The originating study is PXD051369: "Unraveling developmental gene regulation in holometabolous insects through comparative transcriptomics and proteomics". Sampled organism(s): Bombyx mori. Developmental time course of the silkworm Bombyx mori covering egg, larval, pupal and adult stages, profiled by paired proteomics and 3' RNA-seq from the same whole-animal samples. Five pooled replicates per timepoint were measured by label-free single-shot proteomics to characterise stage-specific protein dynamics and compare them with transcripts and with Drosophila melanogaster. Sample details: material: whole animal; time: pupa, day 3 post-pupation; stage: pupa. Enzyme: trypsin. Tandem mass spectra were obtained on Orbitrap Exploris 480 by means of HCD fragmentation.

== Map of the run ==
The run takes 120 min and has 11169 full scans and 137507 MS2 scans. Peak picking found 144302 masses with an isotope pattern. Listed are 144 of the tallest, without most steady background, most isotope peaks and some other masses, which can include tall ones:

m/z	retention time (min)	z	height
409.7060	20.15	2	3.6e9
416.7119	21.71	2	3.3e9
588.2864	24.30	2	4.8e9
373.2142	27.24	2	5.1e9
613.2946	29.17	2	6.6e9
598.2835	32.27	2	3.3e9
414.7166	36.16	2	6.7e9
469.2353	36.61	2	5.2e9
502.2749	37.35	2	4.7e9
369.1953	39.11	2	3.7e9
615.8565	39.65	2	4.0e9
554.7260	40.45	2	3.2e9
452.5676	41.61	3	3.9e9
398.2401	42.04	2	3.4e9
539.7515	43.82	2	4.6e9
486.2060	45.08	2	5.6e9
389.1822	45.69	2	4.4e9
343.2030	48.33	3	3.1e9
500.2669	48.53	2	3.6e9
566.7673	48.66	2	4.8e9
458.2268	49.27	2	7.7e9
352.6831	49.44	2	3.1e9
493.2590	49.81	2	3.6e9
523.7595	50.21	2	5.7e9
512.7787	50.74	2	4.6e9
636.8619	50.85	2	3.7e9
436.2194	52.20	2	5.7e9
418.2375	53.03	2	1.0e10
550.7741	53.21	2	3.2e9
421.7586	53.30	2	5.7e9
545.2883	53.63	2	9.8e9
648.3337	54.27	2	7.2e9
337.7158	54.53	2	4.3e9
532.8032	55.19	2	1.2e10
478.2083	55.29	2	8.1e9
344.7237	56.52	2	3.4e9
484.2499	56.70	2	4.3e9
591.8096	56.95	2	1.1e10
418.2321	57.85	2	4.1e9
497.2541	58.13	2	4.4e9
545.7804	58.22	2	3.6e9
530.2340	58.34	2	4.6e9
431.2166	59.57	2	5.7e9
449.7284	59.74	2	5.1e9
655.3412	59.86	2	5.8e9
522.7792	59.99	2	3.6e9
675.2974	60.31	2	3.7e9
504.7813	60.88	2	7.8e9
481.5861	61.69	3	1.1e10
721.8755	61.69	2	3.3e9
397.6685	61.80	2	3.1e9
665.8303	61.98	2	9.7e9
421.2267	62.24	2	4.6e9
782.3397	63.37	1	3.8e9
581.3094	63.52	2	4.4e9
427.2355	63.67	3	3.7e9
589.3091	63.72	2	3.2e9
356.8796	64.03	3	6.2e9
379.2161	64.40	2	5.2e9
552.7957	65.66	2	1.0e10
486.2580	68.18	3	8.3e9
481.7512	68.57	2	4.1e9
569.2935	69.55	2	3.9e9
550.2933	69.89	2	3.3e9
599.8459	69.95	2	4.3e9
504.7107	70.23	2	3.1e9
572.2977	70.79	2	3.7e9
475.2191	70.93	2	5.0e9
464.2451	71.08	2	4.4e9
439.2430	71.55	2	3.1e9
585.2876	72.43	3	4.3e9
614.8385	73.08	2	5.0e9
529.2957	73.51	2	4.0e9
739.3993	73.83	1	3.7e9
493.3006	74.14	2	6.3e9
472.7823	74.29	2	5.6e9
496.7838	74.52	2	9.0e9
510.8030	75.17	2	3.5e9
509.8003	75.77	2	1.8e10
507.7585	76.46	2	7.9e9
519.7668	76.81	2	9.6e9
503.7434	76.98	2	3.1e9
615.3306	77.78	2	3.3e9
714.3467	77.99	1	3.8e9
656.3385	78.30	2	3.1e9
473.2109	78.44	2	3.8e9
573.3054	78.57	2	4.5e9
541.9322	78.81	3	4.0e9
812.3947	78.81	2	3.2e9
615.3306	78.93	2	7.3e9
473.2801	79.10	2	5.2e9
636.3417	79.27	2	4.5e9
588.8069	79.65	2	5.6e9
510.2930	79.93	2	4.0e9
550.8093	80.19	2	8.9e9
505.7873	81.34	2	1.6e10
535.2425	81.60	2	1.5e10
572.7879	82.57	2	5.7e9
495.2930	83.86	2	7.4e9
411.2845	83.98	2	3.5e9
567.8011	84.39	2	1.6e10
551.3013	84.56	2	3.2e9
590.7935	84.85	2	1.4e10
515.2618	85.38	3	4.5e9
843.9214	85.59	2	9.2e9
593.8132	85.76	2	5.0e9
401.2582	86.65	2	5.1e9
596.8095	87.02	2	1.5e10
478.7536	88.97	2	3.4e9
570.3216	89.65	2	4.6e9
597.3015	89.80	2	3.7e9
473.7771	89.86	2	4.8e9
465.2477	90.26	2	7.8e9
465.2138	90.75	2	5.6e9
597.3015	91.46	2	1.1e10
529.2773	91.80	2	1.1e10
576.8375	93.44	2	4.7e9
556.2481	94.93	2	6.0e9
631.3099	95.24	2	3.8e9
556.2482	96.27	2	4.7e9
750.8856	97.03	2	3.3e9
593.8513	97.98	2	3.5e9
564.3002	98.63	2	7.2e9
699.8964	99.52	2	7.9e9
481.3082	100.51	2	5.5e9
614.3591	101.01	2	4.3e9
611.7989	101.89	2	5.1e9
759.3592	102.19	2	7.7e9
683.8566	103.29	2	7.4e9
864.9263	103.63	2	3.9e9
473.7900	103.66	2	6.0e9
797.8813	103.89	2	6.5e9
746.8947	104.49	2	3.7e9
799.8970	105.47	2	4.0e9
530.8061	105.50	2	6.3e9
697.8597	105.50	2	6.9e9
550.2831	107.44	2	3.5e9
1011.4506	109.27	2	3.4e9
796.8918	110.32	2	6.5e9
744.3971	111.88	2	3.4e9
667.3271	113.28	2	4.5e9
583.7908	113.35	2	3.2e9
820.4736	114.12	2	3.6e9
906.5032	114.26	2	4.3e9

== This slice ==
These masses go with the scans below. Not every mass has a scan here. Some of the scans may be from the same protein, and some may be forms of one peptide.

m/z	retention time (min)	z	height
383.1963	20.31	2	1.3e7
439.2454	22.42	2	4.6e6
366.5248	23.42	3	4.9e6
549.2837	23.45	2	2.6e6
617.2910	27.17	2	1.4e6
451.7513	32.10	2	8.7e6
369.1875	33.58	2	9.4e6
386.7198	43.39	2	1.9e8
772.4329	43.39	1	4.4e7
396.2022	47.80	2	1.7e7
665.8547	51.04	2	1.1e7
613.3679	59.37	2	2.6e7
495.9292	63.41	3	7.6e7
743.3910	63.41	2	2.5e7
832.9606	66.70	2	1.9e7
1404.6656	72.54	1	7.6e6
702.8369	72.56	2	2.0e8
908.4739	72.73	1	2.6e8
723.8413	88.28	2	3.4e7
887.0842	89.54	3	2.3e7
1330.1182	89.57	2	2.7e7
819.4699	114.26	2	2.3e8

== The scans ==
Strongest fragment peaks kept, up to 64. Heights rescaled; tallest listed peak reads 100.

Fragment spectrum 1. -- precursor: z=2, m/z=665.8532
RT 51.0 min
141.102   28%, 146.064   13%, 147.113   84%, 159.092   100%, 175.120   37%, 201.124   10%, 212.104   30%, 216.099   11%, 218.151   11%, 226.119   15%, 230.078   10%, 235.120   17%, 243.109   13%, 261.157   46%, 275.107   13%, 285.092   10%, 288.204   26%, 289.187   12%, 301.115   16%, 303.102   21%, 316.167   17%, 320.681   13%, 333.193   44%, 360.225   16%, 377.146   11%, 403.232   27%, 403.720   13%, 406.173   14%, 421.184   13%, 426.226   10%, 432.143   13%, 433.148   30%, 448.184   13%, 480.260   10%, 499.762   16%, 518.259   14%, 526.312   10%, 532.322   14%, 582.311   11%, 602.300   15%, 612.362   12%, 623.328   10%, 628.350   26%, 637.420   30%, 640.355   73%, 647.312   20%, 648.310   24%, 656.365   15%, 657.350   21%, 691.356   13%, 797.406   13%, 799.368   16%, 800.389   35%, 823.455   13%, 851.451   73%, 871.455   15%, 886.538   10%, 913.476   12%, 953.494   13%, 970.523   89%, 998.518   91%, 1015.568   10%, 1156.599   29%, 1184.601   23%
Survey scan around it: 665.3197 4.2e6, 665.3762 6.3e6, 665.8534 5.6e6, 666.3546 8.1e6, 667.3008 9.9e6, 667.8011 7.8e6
Proposed peptide: RLQQNPNFWK
Probability correct: 99%
Lower-ranked matches: none
Labelled peaks:
141.102   28% [?], 146.064   13% [?], 147.113   84% [y1], 159.092   100% [W immonium], 175.120   37% [?], 201.124   10% [?], 212.104   30% [?], 216.099   11% [?], 218.151   11% [?], 226.119   15% [?], 230.078   10% [?], 235.120   17% [?], 243.109   13% [?], 261.157   46% [?], 275.107   13% [?], 285.092   10% [?], 288.204   26% [?], 289.187   12% [?], 301.115   16% [?], 303.102   21% [?], 316.167   17% [y2-NH3], 320.681   13% [b5²⁺], 333.193   44% [y2], 360.225   16% [?], 377.146   11% [?], 403.232   27% [?], 403.720   13% [?], 406.173   14% [?], 421.184   13% [?], 426.226   10% [b7²⁺], 432.143   13% [?], 433.148   30% [?], 448.184   13% [?], 480.260   10% [y3], 499.762   16% [b8²⁺], 518.259   14% [?], 526.312   10% [b4], 532.322   14% [?], 582.311   11% [?], 602.300   15% [?], 612.362   12% [a5], 623.328   10% [b5-NH3], 628.350   26% [?], 637.420   30% [?], 640.355   73% [b5], 647.312   20% [?], 648.310   24% [?], 656.365   15% [?], 657.350   21% [?], 691.356   13% [y5], 797.406   13% [?], 799.368   16% [?], 800.389   35% [?], 823.455   13% [a7], 851.451   73% [b7], 871.455   15% [?], 886.538   10% [?], 913.476   12% [?], 953.494   13% [?], 970.523   89% [a8], 998.518   91% [b8], 1015.568   10% [?], 1156.599   29% [a9], 1184.601   23% [b9]

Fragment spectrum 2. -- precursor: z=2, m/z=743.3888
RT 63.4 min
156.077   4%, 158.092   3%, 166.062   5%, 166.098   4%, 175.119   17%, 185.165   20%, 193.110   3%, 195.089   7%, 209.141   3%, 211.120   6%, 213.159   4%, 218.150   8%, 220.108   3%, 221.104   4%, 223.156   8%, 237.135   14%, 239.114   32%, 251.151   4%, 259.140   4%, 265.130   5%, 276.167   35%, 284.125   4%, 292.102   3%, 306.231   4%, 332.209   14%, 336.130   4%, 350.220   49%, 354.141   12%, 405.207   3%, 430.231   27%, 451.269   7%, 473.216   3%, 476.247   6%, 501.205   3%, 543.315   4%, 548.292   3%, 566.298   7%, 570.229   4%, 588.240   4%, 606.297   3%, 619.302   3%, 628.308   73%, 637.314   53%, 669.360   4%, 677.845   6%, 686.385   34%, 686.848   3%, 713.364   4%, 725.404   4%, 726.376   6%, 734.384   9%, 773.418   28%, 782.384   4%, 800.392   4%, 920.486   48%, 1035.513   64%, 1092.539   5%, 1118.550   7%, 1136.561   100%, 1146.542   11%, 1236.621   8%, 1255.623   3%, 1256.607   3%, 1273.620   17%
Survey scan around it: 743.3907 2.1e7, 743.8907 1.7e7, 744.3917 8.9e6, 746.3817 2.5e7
Proposed peptide: LVHTDFSPIAETR
Probability correct: 99%
Lower-ranked matches: none
Labelled peaks:
156.077   4% [?], 158.092   3% [y1-NH3], 166.062   5% [?], 166.098   4% [?], 175.119   17% [y1], 185.165   20% [a2], 193.110   3% [?], 195.089   7% [?], 209.141   3% [int(VH-CO)], 211.120   6% [int(HT-CO)], 213.159   4% [b2], 218.150   8% [?], 220.108   3% [?], 221.104   4% [int(HT-H2O)], 223.156   8% [?], 237.135   14% [int(VH)], 239.114   32% [int(HT)], 251.151   4% [?], 259.140   4% [y2-NH3], 265.130   5% [?], 276.167   35% [y2], 284.125   4% [?], 292.102   3% [?], 306.231   4% [?], 332.209   14% [b3-H2O], 336.130   4% [int(HTD-H2O)], 350.220   49% [b3], 354.141   12% [int(HTD)], 405.207   3% [y3], 430.231   27% [?], 451.269   7% [b4], 473.216   3% [?], 476.247   6% [y4], 501.205   3% [?], 543.315   4% [?], 548.292   3% [?], 566.298   7% [b5], 570.229   4% [?], 588.240   4% [?], 606.297   3% [?], 619.302   3% [?], 628.308   73% [y11-H2O²⁺], 637.314   53% [y11²⁺], 669.360   4% [y6-NH3], 677.845   6% [y12-H2O²⁺], 686.385   34% [y6], 686.848   3% [y12²⁺], 713.364   4% [b6], 725.404   4% [?], 726.376   6% [?], 734.384   9% [p-H2O²⁺], 773.418   28% [y7], 782.384   4% [b7-H2O], 800.392   4% [b7], 920.486   48% [y8], 1035.513   64% [y9], 1092.539   5% [?], 1118.550   7% [y10-H2O], 1136.561   100% [y10], 1146.542   11% [?], 1236.621   8% [?], 1255.623   3% [?], 1256.607   3% [?], 1273.620   17% [y11]

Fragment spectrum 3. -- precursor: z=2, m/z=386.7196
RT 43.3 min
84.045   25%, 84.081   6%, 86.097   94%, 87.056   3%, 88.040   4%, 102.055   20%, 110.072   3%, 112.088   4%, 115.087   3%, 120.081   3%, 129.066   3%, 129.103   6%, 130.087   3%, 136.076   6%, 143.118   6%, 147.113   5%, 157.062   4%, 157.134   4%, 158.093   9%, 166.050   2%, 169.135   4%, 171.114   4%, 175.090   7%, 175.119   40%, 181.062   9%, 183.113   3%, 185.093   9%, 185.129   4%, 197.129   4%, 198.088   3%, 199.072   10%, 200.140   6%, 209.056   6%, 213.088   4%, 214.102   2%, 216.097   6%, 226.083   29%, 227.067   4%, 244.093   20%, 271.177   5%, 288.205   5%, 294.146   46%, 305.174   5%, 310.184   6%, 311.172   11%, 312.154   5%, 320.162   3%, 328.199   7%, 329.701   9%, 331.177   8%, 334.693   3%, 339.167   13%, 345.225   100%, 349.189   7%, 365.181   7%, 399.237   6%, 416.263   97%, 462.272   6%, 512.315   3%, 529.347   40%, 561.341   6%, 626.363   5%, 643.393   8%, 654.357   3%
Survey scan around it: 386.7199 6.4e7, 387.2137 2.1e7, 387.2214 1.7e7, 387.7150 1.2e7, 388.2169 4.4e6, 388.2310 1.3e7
Proposed peptide: ENLAGLR
Probability correct: 99%
Lower-ranked matches: none
Labelled peaks:
84.045   25% [E-H2O immonium], 84.081   6% [?], 86.097   94% [L/I immonium], 87.056   3% [N immonium], 88.040   4% [?], 102.055   20% [a1], 110.072   3% [?], 112.088   4% [R-NH3 immonium], 115.087   3% [?], 120.081   3% [?], 129.066   3% [int(AG)], 129.103   6% [?], 130.087   3% [?], 136.076   6% [?], 143.118   6% [int(GL-CO)], 147.113   5% [?], 157.062   4% [?], 157.134   4% [int(LA-CO)], 158.093   9% [y1-NH3], 166.050   2% [?], 169.135   4% [?], 171.114   4% [int(GL)], 175.090   7% [?], 175.119   40% [y1], 181.062   9% [?], 183.113   3% [?], 185.093   9% [?], 185.129   4% [int(LA)], 197.129   4% [?], 198.088   3% [?], 199.072   10% [?], 200.140   6% [?], 209.056   6% [?], 213.088   4% [?], 214.102   2% [?], 216.097   6% [a2], 226.083   29% [b2-H2O], 227.067   4% [b2-NH3], 244.093   20% [b2], 271.177   5% [y2-NH3], 288.205   5% [y2], 294.146   46% [?], 305.174   5% [?], 310.184   6% [?], 311.172   11% [?], 312.154   5% [?], 320.162   3% [?], 328.199   7% [y3-NH3], 329.701   9% [?], 331.177   8% [?], 334.693   3% [?], 339.167   13% [b3-H2O], 345.225   100% [y3], 349.189   7% [?], 365.181   7% [?], 399.237   6% [y4-NH3], 416.263   97% [y4], 462.272   6% [?], 512.315   3% [y5-NH3], 529.347   40% [y5], 561.341   6% [?], 626.363   5% [y6-NH3], 643.393   8% [y6], 654.357   3% [?]

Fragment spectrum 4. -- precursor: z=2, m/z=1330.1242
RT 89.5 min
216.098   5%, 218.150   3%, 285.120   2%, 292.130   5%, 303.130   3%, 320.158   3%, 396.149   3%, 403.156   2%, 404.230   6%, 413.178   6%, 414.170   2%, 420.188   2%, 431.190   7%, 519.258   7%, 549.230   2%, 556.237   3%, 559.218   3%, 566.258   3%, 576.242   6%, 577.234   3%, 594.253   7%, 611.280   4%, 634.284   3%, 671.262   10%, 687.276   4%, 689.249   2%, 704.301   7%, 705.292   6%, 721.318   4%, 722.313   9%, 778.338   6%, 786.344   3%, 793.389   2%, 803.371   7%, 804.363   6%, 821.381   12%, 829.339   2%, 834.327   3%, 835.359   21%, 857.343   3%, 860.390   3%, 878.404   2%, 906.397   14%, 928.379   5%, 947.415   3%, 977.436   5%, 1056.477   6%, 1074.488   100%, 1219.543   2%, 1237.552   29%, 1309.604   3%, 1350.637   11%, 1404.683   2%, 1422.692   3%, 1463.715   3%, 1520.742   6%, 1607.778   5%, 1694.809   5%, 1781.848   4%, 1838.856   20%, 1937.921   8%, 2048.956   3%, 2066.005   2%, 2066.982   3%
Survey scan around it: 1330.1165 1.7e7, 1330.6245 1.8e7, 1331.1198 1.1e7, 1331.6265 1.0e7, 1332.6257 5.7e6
Proposed peptide: TGGSQYQVGSSSGLLYPAAGGSDDWAK
Probability correct: 99%
Lower-ranked matches: none
Labelled peaks:
216.098   5% [b3], 218.150   3% [y2], 285.120   2% [b4-H2O], 292.130   5% [int(QY)], 303.130   3% [b4], 320.158   3% [?], 396.149   3% [?], 403.156   2% [?], 404.230   6% [y3], 413.178   6% [b5-H2O], 414.170   2% [?], 420.188   2% [int(QYQ)], 431.190   7% [b5], 519.258   7% [y4], 549.230   2% [?], 556.237   3% [?], 559.218   3% [?], 566.258   3% [a6], 576.242   6% [b6-H2O], 577.234   3% [?], 594.253   7% [b6], 611.280   4% [?], 634.284   3% [y5], 671.262   10% [?], 687.276   4% [?], 689.249   2% [?], 704.301   7% [b7-H2O], 705.292   6% [b7-NH3], 721.318   4% [y6], 722.313   9% [b7], 778.338   6% [y7], 786.344   3% [?], 793.389   2% [a8], 803.371   7% [b8-H2O], 804.363   6% [?], 821.381   12% [b8], 829.339   2% [?], 834.327   3% [?], 835.359   21% [y8], 857.343   3% [?], 860.390   3% [b9-H2O], 878.404   2% [b9], 906.397   14% [y9], 928.379   5% [?], 947.415   3% [?], 977.436   5% [y10], 1056.477   6% [y11-H2O], 1074.488   100% [y11], 1219.543   2% [y12-H2O], 1237.552   29% [y12], 1309.604   3% [b14], 1350.637   11% [y13], 1404.683   2% [b15-H2O], 1422.692   3% [b15], 1463.715   3% [y14], 1520.742   6% [y15], 1607.778   5% [y16], 1694.809   5% [y17], 1781.848   4% [y18], 1838.856   20% [y19], 1937.921   8% [y20], 2048.956   3% [y21-NH3], 2066.005   2% [y21], 2066.982   3% [?]

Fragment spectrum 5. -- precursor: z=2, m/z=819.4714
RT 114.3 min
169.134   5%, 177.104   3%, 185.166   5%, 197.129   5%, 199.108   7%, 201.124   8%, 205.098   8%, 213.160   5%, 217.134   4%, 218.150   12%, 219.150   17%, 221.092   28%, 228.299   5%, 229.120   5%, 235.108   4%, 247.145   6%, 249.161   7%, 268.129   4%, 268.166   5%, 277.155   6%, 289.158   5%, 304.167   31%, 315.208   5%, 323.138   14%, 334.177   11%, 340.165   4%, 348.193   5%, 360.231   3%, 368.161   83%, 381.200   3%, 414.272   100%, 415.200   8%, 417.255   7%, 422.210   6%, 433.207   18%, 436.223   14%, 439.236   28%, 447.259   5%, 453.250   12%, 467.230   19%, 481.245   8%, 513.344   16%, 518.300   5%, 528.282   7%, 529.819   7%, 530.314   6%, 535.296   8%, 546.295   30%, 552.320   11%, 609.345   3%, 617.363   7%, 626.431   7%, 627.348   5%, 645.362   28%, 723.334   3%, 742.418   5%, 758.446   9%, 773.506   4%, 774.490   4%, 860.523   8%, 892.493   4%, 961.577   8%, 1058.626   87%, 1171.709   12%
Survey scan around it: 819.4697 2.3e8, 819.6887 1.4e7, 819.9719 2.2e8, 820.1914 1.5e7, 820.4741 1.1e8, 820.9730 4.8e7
Proposed peptide: YGFVLPTSFIVPVAK
Probability correct: 99%
Lower-ranked matches: none
Labelled peaks:
169.134   5% [int(VP-CO)], 177.104   3% [int(GF-CO)], 185.166   5% [int(VL-CO)], 197.129   5% [int(VP)], 199.108   7% [int(PT)], 201.124   8% [y2-NH3], 205.098   8% [int(GF)], 213.160   5% [int(VL)], 217.134   4% [?], 218.150   12% [y2], 219.150   17% [int(FV-CO)], 221.092   28% [b2], 228.299   5% [?], 229.120   5% [?], 235.108   4% [int(SF)], 247.145   6% [int(FV)], 249.161   7% [?], 268.129   4% [?], 268.166   5% [int(PVA)], 277.155   6% [?], 289.158   5% [?], 304.167   31% [int(GFV)], 315.208   5% [?], 323.138   14% [?], 334.177   11% [?], 340.165   4% [a3], 348.193   5% [int(SFI)], 360.231   3% [int(FVL)], 368.161   83% [b3], 381.200   3% [?], 414.272   100% [y4], 415.200   8% [?], 417.255   7% [?], 422.210   6% [?], 433.207   18% [int(PTSF)], 436.223   14% [?], 439.236   28% [a4], 447.259   5% [int(SFIV)], 453.250   12% [?], 467.230   19% [b4], 481.245   8% [?], 513.344   16% [y5], 518.300   5% [?], 528.282   7% [?], 529.819   7% [y10²⁺], 530.314   6% [?], 535.296   8% [?], 546.295   30% [int(PTSFI)], 552.320   11% [?], 609.345   3% [?], 617.363   7% [?], 626.431   7% [y6], 627.348   5% [?], 645.362   28% [int(PTSFIV)], 723.334   3% [?], 742.418   5% [?], 758.446   9% [?], 773.506   4% [?], 774.490   4% [?], 860.523   8% [y8], 892.493   4% [?], 961.577   8% [y9], 1058.626   87% [y10], 1171.709   12% [y11]

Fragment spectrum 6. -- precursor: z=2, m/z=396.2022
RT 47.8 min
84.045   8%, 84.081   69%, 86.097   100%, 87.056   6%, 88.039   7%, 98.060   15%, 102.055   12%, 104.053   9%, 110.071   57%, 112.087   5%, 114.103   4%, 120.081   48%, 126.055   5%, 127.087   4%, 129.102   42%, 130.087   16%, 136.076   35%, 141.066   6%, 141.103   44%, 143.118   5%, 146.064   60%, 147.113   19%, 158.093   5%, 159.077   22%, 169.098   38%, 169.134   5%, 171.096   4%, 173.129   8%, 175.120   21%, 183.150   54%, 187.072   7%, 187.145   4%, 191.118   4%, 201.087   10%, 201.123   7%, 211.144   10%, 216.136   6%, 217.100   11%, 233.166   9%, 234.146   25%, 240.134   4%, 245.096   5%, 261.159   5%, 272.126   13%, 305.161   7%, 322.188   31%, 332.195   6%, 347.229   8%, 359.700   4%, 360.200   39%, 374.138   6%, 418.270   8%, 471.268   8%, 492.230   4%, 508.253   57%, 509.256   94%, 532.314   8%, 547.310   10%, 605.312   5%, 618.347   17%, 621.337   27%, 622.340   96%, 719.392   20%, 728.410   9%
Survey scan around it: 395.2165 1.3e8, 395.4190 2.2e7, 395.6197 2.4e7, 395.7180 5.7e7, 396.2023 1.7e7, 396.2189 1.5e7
Proposed peptide: (+42.01)-MAEAISK
Probability correct: 75%
Lower-ranked matches: none
Labelled peaks:
84.045   8% [E-H2O immonium], 84.081   69% [K-NH3 immonium], 86.097   100% [L/I immonium], 87.056   6% [?], 88.039   7% [?], 98.060   15% [?], 102.055   12% [E immonium], 104.053   9% [M immonium], 110.071   57% [?], 112.087   5% [?], 114.103   4% [?], 120.081   48% [?], 126.055   5% [?], 127.087   4% [?], 129.102   42% [y1-H2O], 130.087   16% [y1-NH3], 136.076   35% [?], 141.066   6% [?], 141.103   44% [?], 143.118   5% [?], 146.064   60% [a1], 147.113   19% [y1], 158.093   5% [?], 159.077   22% [?], 169.098   38% [?], 169.134   5% [?], 171.096   4% [?], 173.129   8% [?], 175.120   21% [?], 183.150   54% [?], 187.072   7% [?], 187.145   4% [?], 191.118   4% [?], 201.087   10% [?], 201.123   7% [y4-NH3²⁺], 211.144   10% [?], 216.136   6% [y2-H2O], 217.100   11% [a2], 233.166   9% [?], 234.146   25% [y2], 240.134   4% [?], 245.096   5% [b2], 261.159   5% [?], 272.126   13% [int(AEA)], 305.161   7% [?], 322.188   31% [?], 332.195   6% [?], 347.229   8% [y3], 359.700   4% [?], 360.200   39% [?], 374.138   6% [b3], 418.270   8% [y4], 471.268   8% [?], 492.230   4% [?], 508.253   57% [?], 509.256   94% [?], 532.314   8% [?], 547.310   10% [y5], 605.312   5% [?], 618.347   17% [y6], 621.337   27% [?], 622.340   96% [?], 719.392   20% [?], 728.410   9% [?]

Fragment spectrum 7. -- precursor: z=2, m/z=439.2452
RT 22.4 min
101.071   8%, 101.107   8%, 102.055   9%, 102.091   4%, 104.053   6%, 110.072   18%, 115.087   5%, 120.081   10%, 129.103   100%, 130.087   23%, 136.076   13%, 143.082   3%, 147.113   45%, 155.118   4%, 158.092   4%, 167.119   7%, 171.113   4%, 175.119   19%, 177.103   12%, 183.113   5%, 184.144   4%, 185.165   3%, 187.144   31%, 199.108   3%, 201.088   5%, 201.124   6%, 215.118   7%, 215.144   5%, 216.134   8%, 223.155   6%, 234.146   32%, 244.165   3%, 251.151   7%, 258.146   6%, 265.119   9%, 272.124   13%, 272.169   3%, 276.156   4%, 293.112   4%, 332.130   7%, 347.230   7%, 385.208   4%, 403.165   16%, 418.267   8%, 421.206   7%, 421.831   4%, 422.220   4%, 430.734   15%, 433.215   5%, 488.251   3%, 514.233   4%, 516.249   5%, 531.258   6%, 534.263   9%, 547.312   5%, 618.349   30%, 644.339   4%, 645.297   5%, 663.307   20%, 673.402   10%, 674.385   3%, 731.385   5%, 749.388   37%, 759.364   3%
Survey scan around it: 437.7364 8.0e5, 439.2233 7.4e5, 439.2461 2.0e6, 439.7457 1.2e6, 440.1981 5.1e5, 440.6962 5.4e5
Proposed peptide: KMAEAISK
Probability correct: 99%
Lower-ranked matches: none
Labelled peaks:
101.071   8% [?], 101.107   8% [a1], 102.055   9% [E immonium], 102.091   4% [?], 104.053   6% [M immonium], 110.072   18% [?], 115.087   5% [?], 120.081   10% [?], 129.103   100% [y1-H2O], 130.087   23% [y1-NH3], 136.076   13% [?], 143.082   3% [?], 147.113   45% [y1], 155.118   4% [?], 158.092   4% [?], 167.119   7% [?], 171.113   4% [?], 175.119   19% [?], 177.103   12% [?], 183.113   5% [?], 184.144   4% [?], 185.165   3% [?], 187.144   31% [?], 199.108   3% [?], 201.088   5% [?], 201.124   6% [y4-NH3²⁺], 215.118   7% [?], 215.144   5% [?], 216.134   8% [y2-H2O], 223.155   6% [?], 234.146   32% [y2], 244.165   3% [?], 251.151   7% [?], 258.146   6% [?], 265.119   9% [?], 272.124   13% [int(AEA)], 272.169   3% [?], 276.156   4% [?], 293.112   4% [?], 332.130   7% [int(MAE)], 347.230   7% [y3], 385.208   4% [int(AEAI)], 403.165   16% [int(MAEA)], 418.267   8% [y4], 421.206   7% [?], 421.831   4% [?], 422.220   4% [?], 430.734   15% [p-NH3²⁺], 433.215   5% [?], 488.251   3% [?], 514.233   4% [b5-NH3], 516.249   5% [?], 531.258   6% [b5], 534.263   9% [?], 547.312   5% [y5], 618.349   30% [y6], 644.339   4% [b6], 645.297   5% [?], 663.307   20% [?], 673.402   10% [?], 674.385   3% [?], 731.385   5% [b7], 749.388   37% [y7], 759.364   3% [?]

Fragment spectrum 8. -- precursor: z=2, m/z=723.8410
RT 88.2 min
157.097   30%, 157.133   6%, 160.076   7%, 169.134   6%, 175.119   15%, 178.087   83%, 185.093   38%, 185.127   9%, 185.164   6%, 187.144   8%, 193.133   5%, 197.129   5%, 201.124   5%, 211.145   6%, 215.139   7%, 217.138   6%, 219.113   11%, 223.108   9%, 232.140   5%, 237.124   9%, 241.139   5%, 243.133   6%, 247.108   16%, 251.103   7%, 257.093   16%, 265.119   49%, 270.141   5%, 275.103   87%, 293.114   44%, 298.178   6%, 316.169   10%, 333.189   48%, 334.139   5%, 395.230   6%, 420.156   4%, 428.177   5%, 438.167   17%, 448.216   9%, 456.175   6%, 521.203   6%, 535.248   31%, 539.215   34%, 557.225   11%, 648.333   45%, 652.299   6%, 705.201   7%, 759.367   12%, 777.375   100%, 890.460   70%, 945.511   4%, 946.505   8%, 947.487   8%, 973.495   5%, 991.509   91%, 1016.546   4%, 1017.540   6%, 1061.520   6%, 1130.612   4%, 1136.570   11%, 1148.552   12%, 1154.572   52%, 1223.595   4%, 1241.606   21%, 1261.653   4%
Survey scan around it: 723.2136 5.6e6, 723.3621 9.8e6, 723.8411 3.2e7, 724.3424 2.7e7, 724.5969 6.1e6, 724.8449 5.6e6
Proposed peptide: (+42.01)-YSYTIELSDTGR
Probability correct: 85%
Lower-ranked matches: none
Labelled peaks:
157.097   30% [?], 157.133   6% [?], 160.076   7% [?], 169.134   6% [?], 175.119   15% [y1], 178.087   83% [a1], 185.093   38% [?], 185.127   9% [?], 185.164   6% [?], 187.144   8% [int(TI-CO)], 193.133   5% [?], 197.129   5% [int(TI-H2O)], 201.124   5% [int(LS)], 211.145   6% [?], 215.139   7% [int(TI)], 217.138   6% [?], 219.113   11% [?], 223.108   9% [int(SY-CO)], 232.140   5% [y2], 237.124   9% [?], 241.139   5% [?], 243.133   6% [int(IE)], 247.108   16% [?], 251.103   7% [int(SY)], 257.093   16% [?], 265.119   49% [a2], 270.141   5% [?], 275.103   87% [b2-H2O], 293.114   44% [b2], 298.178   6% [?], 316.169   10% [?], 333.189   48% [y3], 334.139   5% [?], 395.230   6% [?], 420.156   4% [?], 428.177   5% [?], 438.167   17% [b3-H2O], 448.216   9% [y4], 456.175   6% [b3], 521.203   6% [?], 535.248   31% [y5], 539.215   34% [b4-H2O], 557.225   11% [b4], 648.333   45% [y6], 652.299   6% [b5-H2O], 705.201   7% [?], 759.367   12% [y7-H2O], 777.375   100% [y7], 890.460   70% [y8], 945.511   4% [?], 946.505   8% [?], 947.487   8% [?], 973.495   5% [y9-H2O], 991.509   91% [y9], 1016.546   4% [?], 1017.540   6% [?], 1061.520   6% [?], 1130.612   4% [?], 1136.570   11% [y10-H2O], 1148.552   12% [?], 1154.572   52% [y10], 1223.595   4% [y11-H2O], 1241.606   21% [y11], 1261.653   4% [?]

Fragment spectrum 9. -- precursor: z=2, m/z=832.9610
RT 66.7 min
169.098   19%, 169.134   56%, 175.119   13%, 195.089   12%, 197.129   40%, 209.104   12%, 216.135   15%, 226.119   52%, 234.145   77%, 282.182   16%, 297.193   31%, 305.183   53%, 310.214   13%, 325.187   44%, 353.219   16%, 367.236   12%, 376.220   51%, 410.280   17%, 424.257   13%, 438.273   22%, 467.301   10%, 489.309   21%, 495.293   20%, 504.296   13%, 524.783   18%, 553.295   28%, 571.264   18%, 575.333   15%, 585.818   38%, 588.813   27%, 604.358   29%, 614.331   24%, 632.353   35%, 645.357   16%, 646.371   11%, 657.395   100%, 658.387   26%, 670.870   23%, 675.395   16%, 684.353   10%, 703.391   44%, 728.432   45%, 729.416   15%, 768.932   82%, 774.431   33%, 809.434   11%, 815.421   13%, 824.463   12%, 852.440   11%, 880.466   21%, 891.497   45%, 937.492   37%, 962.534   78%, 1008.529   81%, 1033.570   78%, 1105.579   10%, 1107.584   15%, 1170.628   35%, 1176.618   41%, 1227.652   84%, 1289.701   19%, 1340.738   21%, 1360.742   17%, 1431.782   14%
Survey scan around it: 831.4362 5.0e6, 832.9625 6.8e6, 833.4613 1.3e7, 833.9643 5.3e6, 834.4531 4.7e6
Proposed peptide: not identified

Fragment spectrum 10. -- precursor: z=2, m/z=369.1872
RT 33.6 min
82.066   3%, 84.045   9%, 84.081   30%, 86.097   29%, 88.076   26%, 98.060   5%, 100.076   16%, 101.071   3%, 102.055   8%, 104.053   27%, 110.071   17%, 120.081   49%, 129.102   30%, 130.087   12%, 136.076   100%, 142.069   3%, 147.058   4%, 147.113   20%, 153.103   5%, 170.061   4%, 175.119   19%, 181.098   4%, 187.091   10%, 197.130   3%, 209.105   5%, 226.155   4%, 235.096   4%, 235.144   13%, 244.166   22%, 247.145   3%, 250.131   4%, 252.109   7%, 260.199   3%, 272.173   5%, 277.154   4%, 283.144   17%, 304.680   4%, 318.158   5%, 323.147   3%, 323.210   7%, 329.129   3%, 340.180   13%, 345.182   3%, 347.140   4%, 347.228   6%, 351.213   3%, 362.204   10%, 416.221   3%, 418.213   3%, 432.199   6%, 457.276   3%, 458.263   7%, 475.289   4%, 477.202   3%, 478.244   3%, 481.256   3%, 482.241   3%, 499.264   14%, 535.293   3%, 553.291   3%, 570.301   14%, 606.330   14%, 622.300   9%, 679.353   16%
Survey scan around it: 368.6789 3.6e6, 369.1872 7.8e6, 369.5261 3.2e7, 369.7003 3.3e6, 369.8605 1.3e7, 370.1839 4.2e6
Proposed peptide: MAGSFPK
Probability correct: 98%
Lower-ranked matches: none
Labelled peaks:
82.066   3% [?], 84.045   9% [?], 84.081   30% [K-NH3 immonium], 86.097   29% [?], 88.076   26% [?], 98.060   5% [?], 100.076   16% [?], 101.071   3% [?], 102.055   8% [?], 104.053   27% [M immonium], 110.071   17% [?], 120.081   49% [F immonium], 129.102   30% [y1-H2O], 130.087   12% [y1-NH3], 136.076   100% [?], 142.069   3% [?], 147.058   4% [?], 147.113   20% [y1], 153.103   5% [?], 170.061   4% [?], 175.119   19% [?], 181.098   4% [?], 187.091   10% [?], 197.130   3% [?], 209.105   5% [?], 226.155   4% [y2-H2O], 235.096   4% [?], 235.144   13% [?], 244.166   22% [y2], 247.145   3% [?], 250.131   4% [?], 252.109   7% [?], 260.199   3% [?], 272.173   5% [?], 277.154   4% [?], 283.144   17% [?], 304.680   4% [?], 318.158   5% [?], 323.147   3% [?], 323.210   7% [?], 329.129   3% [b4-H2O], 340.180   13% [?], 345.182   3% [?], 347.140   4% [b4], 347.228   6% [?], 351.213   3% [?], 362.204   10% [?], 416.221   3% [?], 418.213   3% [?], 432.199   6% [?], 457.276   3% [?], 458.263   7% [?], 475.289   4% [?], 477.202   3% [?], 478.244   3% [?], 481.256   3% [?], 482.241   3% [?], 499.264   14% [?], 535.293   3% [y5], 553.291   3% [?], 570.301   14% [?], 606.330   14% [y6], 622.300   9% [?], 679.353   16% [?]

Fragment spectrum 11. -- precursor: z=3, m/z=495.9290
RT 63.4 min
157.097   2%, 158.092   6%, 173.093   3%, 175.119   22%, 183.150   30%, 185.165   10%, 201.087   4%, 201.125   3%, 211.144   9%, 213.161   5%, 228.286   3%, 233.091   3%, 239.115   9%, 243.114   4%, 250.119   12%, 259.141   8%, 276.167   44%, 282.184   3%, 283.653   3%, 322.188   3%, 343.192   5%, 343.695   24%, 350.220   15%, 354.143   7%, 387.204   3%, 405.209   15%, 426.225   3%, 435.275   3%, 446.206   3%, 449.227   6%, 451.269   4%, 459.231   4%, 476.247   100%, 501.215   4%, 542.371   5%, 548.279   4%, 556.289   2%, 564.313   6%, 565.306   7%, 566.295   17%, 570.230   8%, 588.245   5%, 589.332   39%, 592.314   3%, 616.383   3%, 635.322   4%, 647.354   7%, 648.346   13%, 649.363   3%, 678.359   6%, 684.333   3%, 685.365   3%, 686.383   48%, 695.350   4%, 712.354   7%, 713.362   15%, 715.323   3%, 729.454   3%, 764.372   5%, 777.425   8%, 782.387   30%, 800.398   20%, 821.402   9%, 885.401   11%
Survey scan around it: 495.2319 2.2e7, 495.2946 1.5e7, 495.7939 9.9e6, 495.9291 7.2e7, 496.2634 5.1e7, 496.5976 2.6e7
Same neutral mass as scan 2, in a different charge state and at about the same time. Recurring here: scan 2's b5, b6, b7, y1, y2, y3, y4 and y6.
Proposed peptide: LVHTDFSPIAETR
Probability correct: 99%
Lower-ranked matches: none
Labelled peaks:
157.097   2% [?], 158.092   6% [y1-NH3], 173.093   3% [int(AE-CO)], 175.119   22% [y1], 183.150   30% [int(PI-CO)], 185.165   10% [a2], 201.087   4% [int(AE)], 201.125   3% [?], 211.144   9% [int(PI)], 213.161   5% [b2], 228.286   3% [?], 233.091   3% [?], 239.115   9% [int(HT)], 243.114   4% [?], 250.119   12% [?], 259.141   8% [y2-NH3], 276.167   44% [y2], 282.184   3% [int(PIA)], 283.653   3% [b5²⁺], 322.188   3% [?], 343.192   5% [?], 343.695   24% [y6²⁺], 350.220   15% [b3], 354.143   7% [int(HTD)], 387.204   3% [?], 405.209   15% [y3], 426.225   3% [?], 435.275   3% [?], 446.206   3% [?], 449.227   6% [b8²⁺], 451.269   4% [b4], 459.231   4% [?], 476.247   100% [y4], 501.215   4% [?], 542.371   5% [?], 548.279   4% [b5-H2O], 556.289   2% [?], 564.313   6% [?], 565.306   7% [?], 566.295   17% [b5], 570.230   8% [?], 588.245   5% [?], 589.332   39% [y5], 592.314   3% [?], 616.383   3% [?], 635.322   4% [?], 647.354   7% [?], 648.346   13% [?], 649.363   3% [?], 678.359   6% [?], 684.333   3% [?], 685.365   3% [a6], 686.383   48% [y6], 695.350   4% [b6-H2O], 712.354   7% [?], 713.362   15% [b6], 715.323   3% [?], 729.454   3% [?], 764.372   5% [?], 777.425   8% [?], 782.387   30% [b7-H2O], 800.398   20% [b7], 821.402   9% [?], 885.401   11% [?]

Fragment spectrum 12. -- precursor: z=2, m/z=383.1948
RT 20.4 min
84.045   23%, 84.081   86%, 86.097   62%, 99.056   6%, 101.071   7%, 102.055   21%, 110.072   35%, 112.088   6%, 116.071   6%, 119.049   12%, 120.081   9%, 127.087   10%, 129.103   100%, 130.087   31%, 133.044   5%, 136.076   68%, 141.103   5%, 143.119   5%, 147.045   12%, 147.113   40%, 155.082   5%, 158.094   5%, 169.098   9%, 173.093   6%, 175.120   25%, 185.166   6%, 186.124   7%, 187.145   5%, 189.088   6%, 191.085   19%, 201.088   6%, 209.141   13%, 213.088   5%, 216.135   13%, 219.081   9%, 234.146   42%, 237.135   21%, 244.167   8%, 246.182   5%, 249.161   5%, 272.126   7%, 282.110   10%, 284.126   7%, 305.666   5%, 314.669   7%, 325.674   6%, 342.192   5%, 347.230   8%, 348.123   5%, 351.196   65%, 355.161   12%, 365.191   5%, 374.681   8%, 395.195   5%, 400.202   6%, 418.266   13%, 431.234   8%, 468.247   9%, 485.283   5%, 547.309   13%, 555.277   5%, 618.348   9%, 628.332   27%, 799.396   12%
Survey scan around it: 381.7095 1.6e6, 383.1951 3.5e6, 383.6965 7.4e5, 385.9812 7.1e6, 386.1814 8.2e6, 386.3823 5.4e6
Compared with scan 7, this peptide measures about 112.10 Da lighter. Recurring here: that scan's y1, y2, y3, y4, y5 and y6.
Proposed peptide: M(+15.99)AEAISK
Probability correct: 99%
Lower-ranked matches: none
Labelled peaks:
84.045   23% [E-H2O immonium], 84.081   86% [K-NH3 immonium], 86.097   62% [L/I immonium], 99.056   6% [?], 101.071   7% [?], 102.055   21% [E immonium], 110.072   35% [?], 112.088   6% [?], 116.071   6% [?], 119.049   12% [?], 120.081   9% [?], 127.087   10% [?], 129.103   100% [y1-H2O], 130.087   31% [y1-NH3], 133.044   5% [?], 136.076   68% [?], 141.103   5% [?], 143.119   5% [?], 147.045   12% [?], 147.113   40% [y1], 155.082   5% [b2-CH4SO], 158.094   5% [?], 169.098   9% [?], 173.093   6% [?], 175.120   25% [?], 185.166   6% [?], 186.124   7% [?], 187.145   5% [?], 189.088   6% [?], 191.085   19% [a2], 201.088   6% [?], 209.141   13% [?], 213.088   5% [?], 216.135   13% [y2-H2O], 219.081   9% [b2], 234.146   42% [y2], 237.135   21% [?], 244.167   8% [?], 246.182   5% [?], 249.161   5% [?], 272.126   7% [int(AEA)], 282.110   10% [?], 284.126   7% [b3-CH4SO], 305.666   5% [?], 314.669   7% [?], 325.674   6% [?], 342.192   5% [?], 347.230   8% [y3], 348.123   5% [b3], 351.196   65% [p-CH4SO²⁺], 355.161   12% [b4-CH4SO], 365.191   5% [?], 374.681   8% [p-NH3²⁺], 395.195   5% [?], 400.202   6% [?], 418.266   13% [y4], 431.234   8% [?], 468.247   9% [b5-CH4SO], 485.283   5% [?], 547.309   13% [y5], 555.277   5% [b6-CH4SO], 618.348   9% [y6], 628.332   27% [?], 799.396   12% [?]

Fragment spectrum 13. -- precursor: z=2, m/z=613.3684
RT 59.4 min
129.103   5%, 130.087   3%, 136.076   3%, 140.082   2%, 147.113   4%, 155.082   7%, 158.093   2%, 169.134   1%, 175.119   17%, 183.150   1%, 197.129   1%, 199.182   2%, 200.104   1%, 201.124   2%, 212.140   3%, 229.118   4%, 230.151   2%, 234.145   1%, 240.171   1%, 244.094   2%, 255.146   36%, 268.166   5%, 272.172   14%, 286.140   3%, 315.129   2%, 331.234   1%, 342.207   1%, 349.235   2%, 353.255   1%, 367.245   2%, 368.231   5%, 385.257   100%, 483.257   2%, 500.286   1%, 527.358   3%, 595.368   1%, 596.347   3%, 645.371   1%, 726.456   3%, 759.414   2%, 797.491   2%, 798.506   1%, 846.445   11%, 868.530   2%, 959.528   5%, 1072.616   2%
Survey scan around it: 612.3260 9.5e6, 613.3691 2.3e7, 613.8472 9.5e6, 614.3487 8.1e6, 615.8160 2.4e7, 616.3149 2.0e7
Proposed peptide: not identified
Some peaks fit a peptide that may have been co-isolated: LDGAAAGAAPVLAK/2 at m/z 612.85, with y1 147.113, b2 229.118, b3 286.140, y3 331.234, y5 527.358, y8 726.456, y9 797.491, y10 868.530

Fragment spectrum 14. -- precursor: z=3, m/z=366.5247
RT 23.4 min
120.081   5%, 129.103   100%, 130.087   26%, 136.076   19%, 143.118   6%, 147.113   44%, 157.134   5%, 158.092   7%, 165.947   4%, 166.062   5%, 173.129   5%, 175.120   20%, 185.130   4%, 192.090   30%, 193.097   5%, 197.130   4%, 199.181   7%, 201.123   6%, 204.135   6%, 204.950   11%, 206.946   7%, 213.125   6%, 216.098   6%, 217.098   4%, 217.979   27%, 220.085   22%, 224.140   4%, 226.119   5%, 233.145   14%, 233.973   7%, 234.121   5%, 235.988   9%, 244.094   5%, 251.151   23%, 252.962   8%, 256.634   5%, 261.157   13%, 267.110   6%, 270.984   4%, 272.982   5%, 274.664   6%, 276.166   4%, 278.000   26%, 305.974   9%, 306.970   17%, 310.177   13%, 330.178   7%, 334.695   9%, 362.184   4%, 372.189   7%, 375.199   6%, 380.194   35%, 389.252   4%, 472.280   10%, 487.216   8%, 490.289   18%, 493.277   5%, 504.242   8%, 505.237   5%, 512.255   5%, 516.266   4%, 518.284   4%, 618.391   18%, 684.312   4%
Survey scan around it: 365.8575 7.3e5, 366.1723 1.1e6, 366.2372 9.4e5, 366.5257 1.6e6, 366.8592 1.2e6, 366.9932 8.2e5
Proposed peptide: LHELTNENK
Probability correct: 99%
Lower-ranked matches: none
Labelled peaks:
120.081   5% [?], 129.103   100% [y1-H2O], 130.087   26% [y1-NH3], 136.076   19% [?], 143.118   6% [?], 147.113   44% [y1], 157.134   5% [?], 158.092   7% [?], 165.947   4% [?], 166.062   5% [?], 173.129   5% [?], 175.120   20% [?], 185.130   4% [?], 192.090   30% [?], 193.097   5% [?], 197.130   4% [?], 199.181   7% [?], 201.123   6% [?], 204.135   6% [?], 204.950   11% [?], 206.946   7% [?], 213.125   6% [?], 216.098   6% [?], 217.098   4% [?], 217.979   27% [?], 220.085   22% [?], 224.140   4% [?], 226.119   5% [?], 233.145   14% [?], 233.973   7% [?], 234.121   5% [?], 235.988   9% [?], 244.094   5% [?], 251.151   23% [b2], 252.962   8% [?], 256.634   5% [?], 261.157   13% [y2], 267.110   6% [?], 270.984   4% [?], 272.982   5% [?], 274.664   6% [?], 276.166   4% [?], 278.000   26% [?], 305.974   9% [?], 306.970   17% [?], 310.177   13% [?], 330.178   7% [?], 334.695   9% [?], 362.184   4% [b3-H2O], 372.189   7% [y3-H2O], 375.199   6% [?], 380.194   35% [b3], 389.252   4% [?], 472.280   10% [?], 487.216   8% [y4-NH3], 490.289   18% [?], 493.277   5% [b4], 504.242   8% [y4], 505.237   5% [?], 512.255   5% [?], 516.266   4% [?], 518.284   4% [?], 618.391   18% [?], 684.312   4% [?]

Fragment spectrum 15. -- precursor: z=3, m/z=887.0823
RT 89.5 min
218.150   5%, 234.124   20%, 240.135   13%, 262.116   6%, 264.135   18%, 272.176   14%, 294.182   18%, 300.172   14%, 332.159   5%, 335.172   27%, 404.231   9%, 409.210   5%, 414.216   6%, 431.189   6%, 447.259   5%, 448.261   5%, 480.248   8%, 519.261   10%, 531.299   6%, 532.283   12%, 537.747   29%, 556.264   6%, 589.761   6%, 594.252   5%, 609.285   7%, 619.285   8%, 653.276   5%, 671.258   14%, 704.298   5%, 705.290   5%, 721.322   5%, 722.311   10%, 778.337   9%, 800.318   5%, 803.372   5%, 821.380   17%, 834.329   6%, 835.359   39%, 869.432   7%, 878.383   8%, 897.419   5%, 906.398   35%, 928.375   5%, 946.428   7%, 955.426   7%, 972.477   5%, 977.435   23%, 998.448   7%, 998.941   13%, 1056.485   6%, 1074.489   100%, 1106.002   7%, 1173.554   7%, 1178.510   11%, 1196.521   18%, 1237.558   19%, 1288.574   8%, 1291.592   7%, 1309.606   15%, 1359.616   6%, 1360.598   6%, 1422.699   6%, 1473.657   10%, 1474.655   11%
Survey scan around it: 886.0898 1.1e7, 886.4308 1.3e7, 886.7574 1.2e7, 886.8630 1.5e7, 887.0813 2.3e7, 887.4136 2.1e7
The same neutral mass as scan 4, at another charge and at about the same time. Shared peaks include scan 4's y4, y6, y7, y8, y9, y10, y11 and y12.
Proposed peptide: TGGSQYQVGSSSGLLYPAAGGSDDWAK
Probability correct: 99%
Lower-ranked matches: none
Labelled peaks:
218.150   5% [y2], 234.124   20% [?], 240.135   13% [int(PAA)], 262.116   6% [?], 264.135   18% [?], 272.176   14% [?], 294.182   18% [?], 300.172   14% [?], 332.159   5% [int(YPA)], 335.172   27% [?], 404.231   9% [y3], 409.210   5% [?], 414.216   6% [?], 431.189   6% [b5], 447.259   5% [int(GLLY)], 448.261   5% [?], 480.248   8% [?], 519.261   10% [y4], 531.299   6% [?], 532.283   12% [?], 537.747   29% [y11²⁺], 556.264   6% [?], 589.761   6% [?], 594.252   5% [b6], 609.285   7% [?], 619.285   8% [y12²⁺], 653.276   5% [?], 671.258   14% [?], 704.298   5% [b7-H2O], 705.290   5% [b7-NH3], 721.322   5% [y6], 722.311   10% [b7], 778.337   9% [y7], 800.318   5% [?], 803.372   5% [b8-H2O], 821.380   17% [b8], 834.329   6% [?], 835.359   39% [y8], 869.432   7% [?], 878.383   8% [?], 897.419   5% [?], 906.398   35% [y9], 928.375   5% [?], 946.428   7% [?], 955.426   7% [?], 972.477   5% [?], 977.435   23% [y10], 998.448   7% [?], 998.941   13% [?], 1056.485   6% [y11-H2O], 1074.489   100% [y11], 1106.002   7% [?], 1173.554   7% [?], 1178.510   11% [b13-H2O], 1196.521   18% [b13], 1237.558   19% [y12], 1288.574   8% [?], 1291.592   7% [b14-H2O], 1309.606   15% [b14], 1359.616   6% [?], 1360.598   6% [?], 1422.699   6% [b15], 1473.657   10% [?], 1474.655   11% [?]

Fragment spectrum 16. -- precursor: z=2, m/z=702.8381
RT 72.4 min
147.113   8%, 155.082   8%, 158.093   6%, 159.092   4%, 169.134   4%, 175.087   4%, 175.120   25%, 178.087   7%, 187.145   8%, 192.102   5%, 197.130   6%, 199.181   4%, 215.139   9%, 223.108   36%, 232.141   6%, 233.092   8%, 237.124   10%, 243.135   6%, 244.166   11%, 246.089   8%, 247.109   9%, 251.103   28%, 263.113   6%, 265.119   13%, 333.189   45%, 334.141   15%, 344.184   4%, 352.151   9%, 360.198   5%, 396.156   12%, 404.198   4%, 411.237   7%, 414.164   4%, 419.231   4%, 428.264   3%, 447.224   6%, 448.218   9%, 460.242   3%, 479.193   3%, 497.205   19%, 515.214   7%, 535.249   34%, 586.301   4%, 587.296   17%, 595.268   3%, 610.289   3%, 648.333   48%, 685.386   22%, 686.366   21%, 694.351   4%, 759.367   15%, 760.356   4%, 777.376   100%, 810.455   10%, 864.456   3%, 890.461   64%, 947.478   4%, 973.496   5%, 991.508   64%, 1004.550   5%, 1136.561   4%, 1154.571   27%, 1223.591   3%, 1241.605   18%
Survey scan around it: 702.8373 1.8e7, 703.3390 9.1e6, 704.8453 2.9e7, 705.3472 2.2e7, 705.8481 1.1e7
Relative to scan 8, this peptide measures about 42.01 Da lighter. Recurring here: that scan's y4, y5, y6, y7, y8, y9, y10 and y11. Shifted by that mass: scan 8's b2 to 251.103, b3 to 414.164, b4 to 515.214.
Proposed peptide: YSYTIELSDTGR
Probability correct: 99%
Lower-ranked matches: none
Labelled peaks:
147.113   8% [?], 155.082   8% [?], 158.093   6% [y1-NH3], 159.092   4% [?], 169.134   4% [?], 175.087   4% [?], 175.120   25% [y1], 178.087   7% [?], 187.145   8% [int(TI-CO)], 192.102   5% [?], 197.130   6% [int(TI-H2O)], 199.181   4% [?], 215.139   9% [int(TI)], 223.108   36% [a2], 232.141   6% [y2], 233.092   8% [b2-H2O], 237.124   10% [int(YT-CO)], 243.135   6% [int(IE)], 244.166   11% [?], 246.089   8% [?], 247.109   9% [int(YT-H2O)], 251.103   28% [b2], 263.113   6% [?], 265.119   13% [int(YT)], 333.189   45% [y3], 334.141   15% [int(SYT-H2O)], 344.184   4% [int(TIE)], 352.151   9% [int(SYT)], 360.198   5% [?], 396.156   12% [b3-H2O], 404.198   4% [?], 411.237   7% [?], 414.164   4% [b3], 419.231   4% [?], 428.264   3% [?], 447.224   6% [?], 448.218   9% [y4], 460.242   3% [?], 479.193   3% [?], 497.205   19% [b4-H2O], 515.214   7% [b4], 535.249   34% [y5], 586.301   4% [?], 587.296   17% [?], 595.268   3% [?], 610.289   3% [b5-H2O], 648.333   48% [y6], 685.386   22% [?], 686.366   21% [?], 694.351   4% [?], 759.367   15% [y7-H2O], 760.356   4% [y7-NH3], 777.376   100% [y7], 810.455   10% [?], 864.456   3% [?], 890.461   64% [y8], 947.478   4% [?], 973.496   5% [y9-H2O], 991.508   64% [y9], 1004.550   5% [?], 1136.561   4% [y10-H2O], 1154.571   27% [y10], 1223.591   3% [y11-H2O], 1241.605   18% [y11]

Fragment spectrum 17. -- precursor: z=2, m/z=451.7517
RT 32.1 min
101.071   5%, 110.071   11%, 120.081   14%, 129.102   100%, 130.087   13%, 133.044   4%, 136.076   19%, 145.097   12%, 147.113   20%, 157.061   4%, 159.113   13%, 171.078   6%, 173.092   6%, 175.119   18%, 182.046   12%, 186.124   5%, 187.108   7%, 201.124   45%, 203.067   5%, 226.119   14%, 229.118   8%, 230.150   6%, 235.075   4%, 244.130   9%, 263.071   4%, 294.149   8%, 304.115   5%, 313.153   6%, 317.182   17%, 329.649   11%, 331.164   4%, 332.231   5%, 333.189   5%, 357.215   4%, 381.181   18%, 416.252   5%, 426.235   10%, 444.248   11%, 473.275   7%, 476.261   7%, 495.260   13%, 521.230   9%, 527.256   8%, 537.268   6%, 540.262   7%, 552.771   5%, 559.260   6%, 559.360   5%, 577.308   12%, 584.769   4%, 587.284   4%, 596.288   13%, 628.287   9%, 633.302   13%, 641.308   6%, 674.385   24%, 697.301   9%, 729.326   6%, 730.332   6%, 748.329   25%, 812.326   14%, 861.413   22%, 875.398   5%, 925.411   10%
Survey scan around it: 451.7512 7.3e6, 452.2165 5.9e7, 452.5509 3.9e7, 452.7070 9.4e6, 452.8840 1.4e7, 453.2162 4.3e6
Proposed peptide: DLDNLGKK
Probability correct: 80%
Lower-ranked matches: none
Labelled peaks:
101.071   5% [?], 110.071   11% [?], 120.081   14% [?], 129.102   100% [y1-H2O], 130.087   13% [y1-NH3], 133.044   4% [?], 136.076   19% [?], 145.097   12% [?], 147.113   20% [y1], 157.061   4% [?], 159.113   13% [?], 171.078   6% [?], 173.092   6% [?], 175.119   18% [?], 182.046   12% [?], 186.124   5% [?], 187.108   7% [?], 201.124   45% [a2], 203.067   5% [?], 226.119   14% [?], 229.118   8% [b2], 230.150   6% [?], 235.075   4% [?], 244.130   9% [?], 263.071   4% [?], 294.149   8% [?], 304.115   5% [?], 313.153   6% [?], 317.182   17% [?], 329.649   11% [?], 331.164   4% [?], 332.231   5% [y3], 333.189   5% [?], 357.215   4% [?], 381.181   18% [?], 416.252   5% [?], 426.235   10% [?], 444.248   11% [?], 473.275   7% [?], 476.261   7% [?], 495.260   13% [?], 521.230   9% [?], 527.256   8% [?], 537.268   6% [?], 540.262   7% [?], 552.771   5% [?], 559.260   6% [?], 559.360   5% [y5], 577.308   12% [?], 584.769   4% [?], 587.284   4% [?], 596.288   13% [?], 628.287   9% [b6], 633.302   13% [?], 641.308   6% [?], 674.385   24% [y6], 697.301   9% [?], 729.326   6% [?], 730.332   6% [?], 748.329   25% [?], 812.326   14% [?], 861.413   22% [?], 875.398   5% [?], 925.411   10% [?]
Probable co-eluting peptide: VSDKLDC(+57.02)GVSM(+15.99)K/3 at m/z 452.22, with b2 187.108, y2 294.149, y3 381.181, y5 537.268, y6 697.301, y7 812.326, b8 875.398, y8 925.411

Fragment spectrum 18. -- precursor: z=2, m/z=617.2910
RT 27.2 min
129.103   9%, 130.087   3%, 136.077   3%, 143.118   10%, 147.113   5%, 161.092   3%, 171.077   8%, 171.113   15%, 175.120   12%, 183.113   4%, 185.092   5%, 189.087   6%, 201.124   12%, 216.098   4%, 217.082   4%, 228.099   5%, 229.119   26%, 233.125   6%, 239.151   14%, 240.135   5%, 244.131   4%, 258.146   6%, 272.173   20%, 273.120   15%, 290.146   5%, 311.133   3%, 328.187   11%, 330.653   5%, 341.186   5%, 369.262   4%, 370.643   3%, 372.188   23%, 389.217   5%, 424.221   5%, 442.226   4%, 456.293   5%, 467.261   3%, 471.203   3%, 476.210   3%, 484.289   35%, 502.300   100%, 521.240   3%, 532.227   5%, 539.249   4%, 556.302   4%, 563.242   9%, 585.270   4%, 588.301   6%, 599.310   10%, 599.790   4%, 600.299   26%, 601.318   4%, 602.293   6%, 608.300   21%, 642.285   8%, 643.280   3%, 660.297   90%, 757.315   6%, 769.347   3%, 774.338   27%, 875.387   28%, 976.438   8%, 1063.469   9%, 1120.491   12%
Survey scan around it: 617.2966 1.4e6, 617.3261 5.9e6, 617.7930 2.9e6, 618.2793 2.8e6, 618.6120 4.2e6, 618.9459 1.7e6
Proposed peptide: no confident match

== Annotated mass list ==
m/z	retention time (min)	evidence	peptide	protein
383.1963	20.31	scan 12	M(+15.99)AEAISK	MF-CPA
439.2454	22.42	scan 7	KMAEAISK	MF-CPA
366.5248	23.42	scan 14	LHELTNENK	Hikeshi-like domain-containing protein (A0A8R1WL62)
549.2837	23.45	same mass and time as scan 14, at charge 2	LHELTNENK	Hikeshi-like domain-containing protein (A0A8R1WL62)
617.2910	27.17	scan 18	unknown	-
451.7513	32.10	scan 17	DLDNLGKK (uncertain)	MF-CPA, if the peptide is right
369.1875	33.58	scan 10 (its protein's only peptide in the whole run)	MAGSFPK	Centriolar and ciliogenesis-associated protein HYLS1 C-terminal domain-containing protein (A0A8R2AMA5) (rests on one peptide)
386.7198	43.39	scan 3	ENLAGLR	MF-CPA
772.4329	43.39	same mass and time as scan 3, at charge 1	ENLAGLR	MF-CPA
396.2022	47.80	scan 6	(+42.01)-MAEAISK (uncertain)	MF-CPA, if the peptide is right
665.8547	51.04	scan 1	RLQQNPNFWK	Hikeshi-like domain-containing protein (A0A8R1WL62)
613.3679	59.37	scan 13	unknown	-
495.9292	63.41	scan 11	LVHTDFSPIAETR	Hikeshi-like domain-containing protein (A0A8R1WL62)
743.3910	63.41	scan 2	LVHTDFSPIAETR	Hikeshi-like domain-containing protein (A0A8R1WL62)
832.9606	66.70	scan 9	unknown	-
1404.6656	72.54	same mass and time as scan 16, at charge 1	YSYTIELSDTGR	MF-CPA
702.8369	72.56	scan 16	YSYTIELSDTGR	MF-CPA
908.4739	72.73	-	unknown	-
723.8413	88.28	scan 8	(+42.01)-YSYTIELSDTGR	MF-CPA
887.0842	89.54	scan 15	TGGSQYQVGSSSGLLYPAAGGSDDWAK	MF-CPA
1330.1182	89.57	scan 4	TGGSQYQVGSSSGLLYPAAGGSDDWAK	MF-CPA
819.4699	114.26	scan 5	YGFVLPTSFIVPVAK	MF-CPA

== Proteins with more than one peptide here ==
- Scans 1, 2, 11 and 14: 3 peptides of Hikeshi-like domain-containing protein (101741726, A0A8R1WL62). These scans cover residues 13-25, 93-101 and 191-200 of its 201 residues.
- Scans 3, 4, 5, 7, 8, 12, 15 and 16: 6 peptides of Molting fluid carboxypeptidase A (MF-CPA, Q60F93). These scans cover residues 397-431 and 437-470 of its 479 residues. Scans 6 and 17 may belong here too.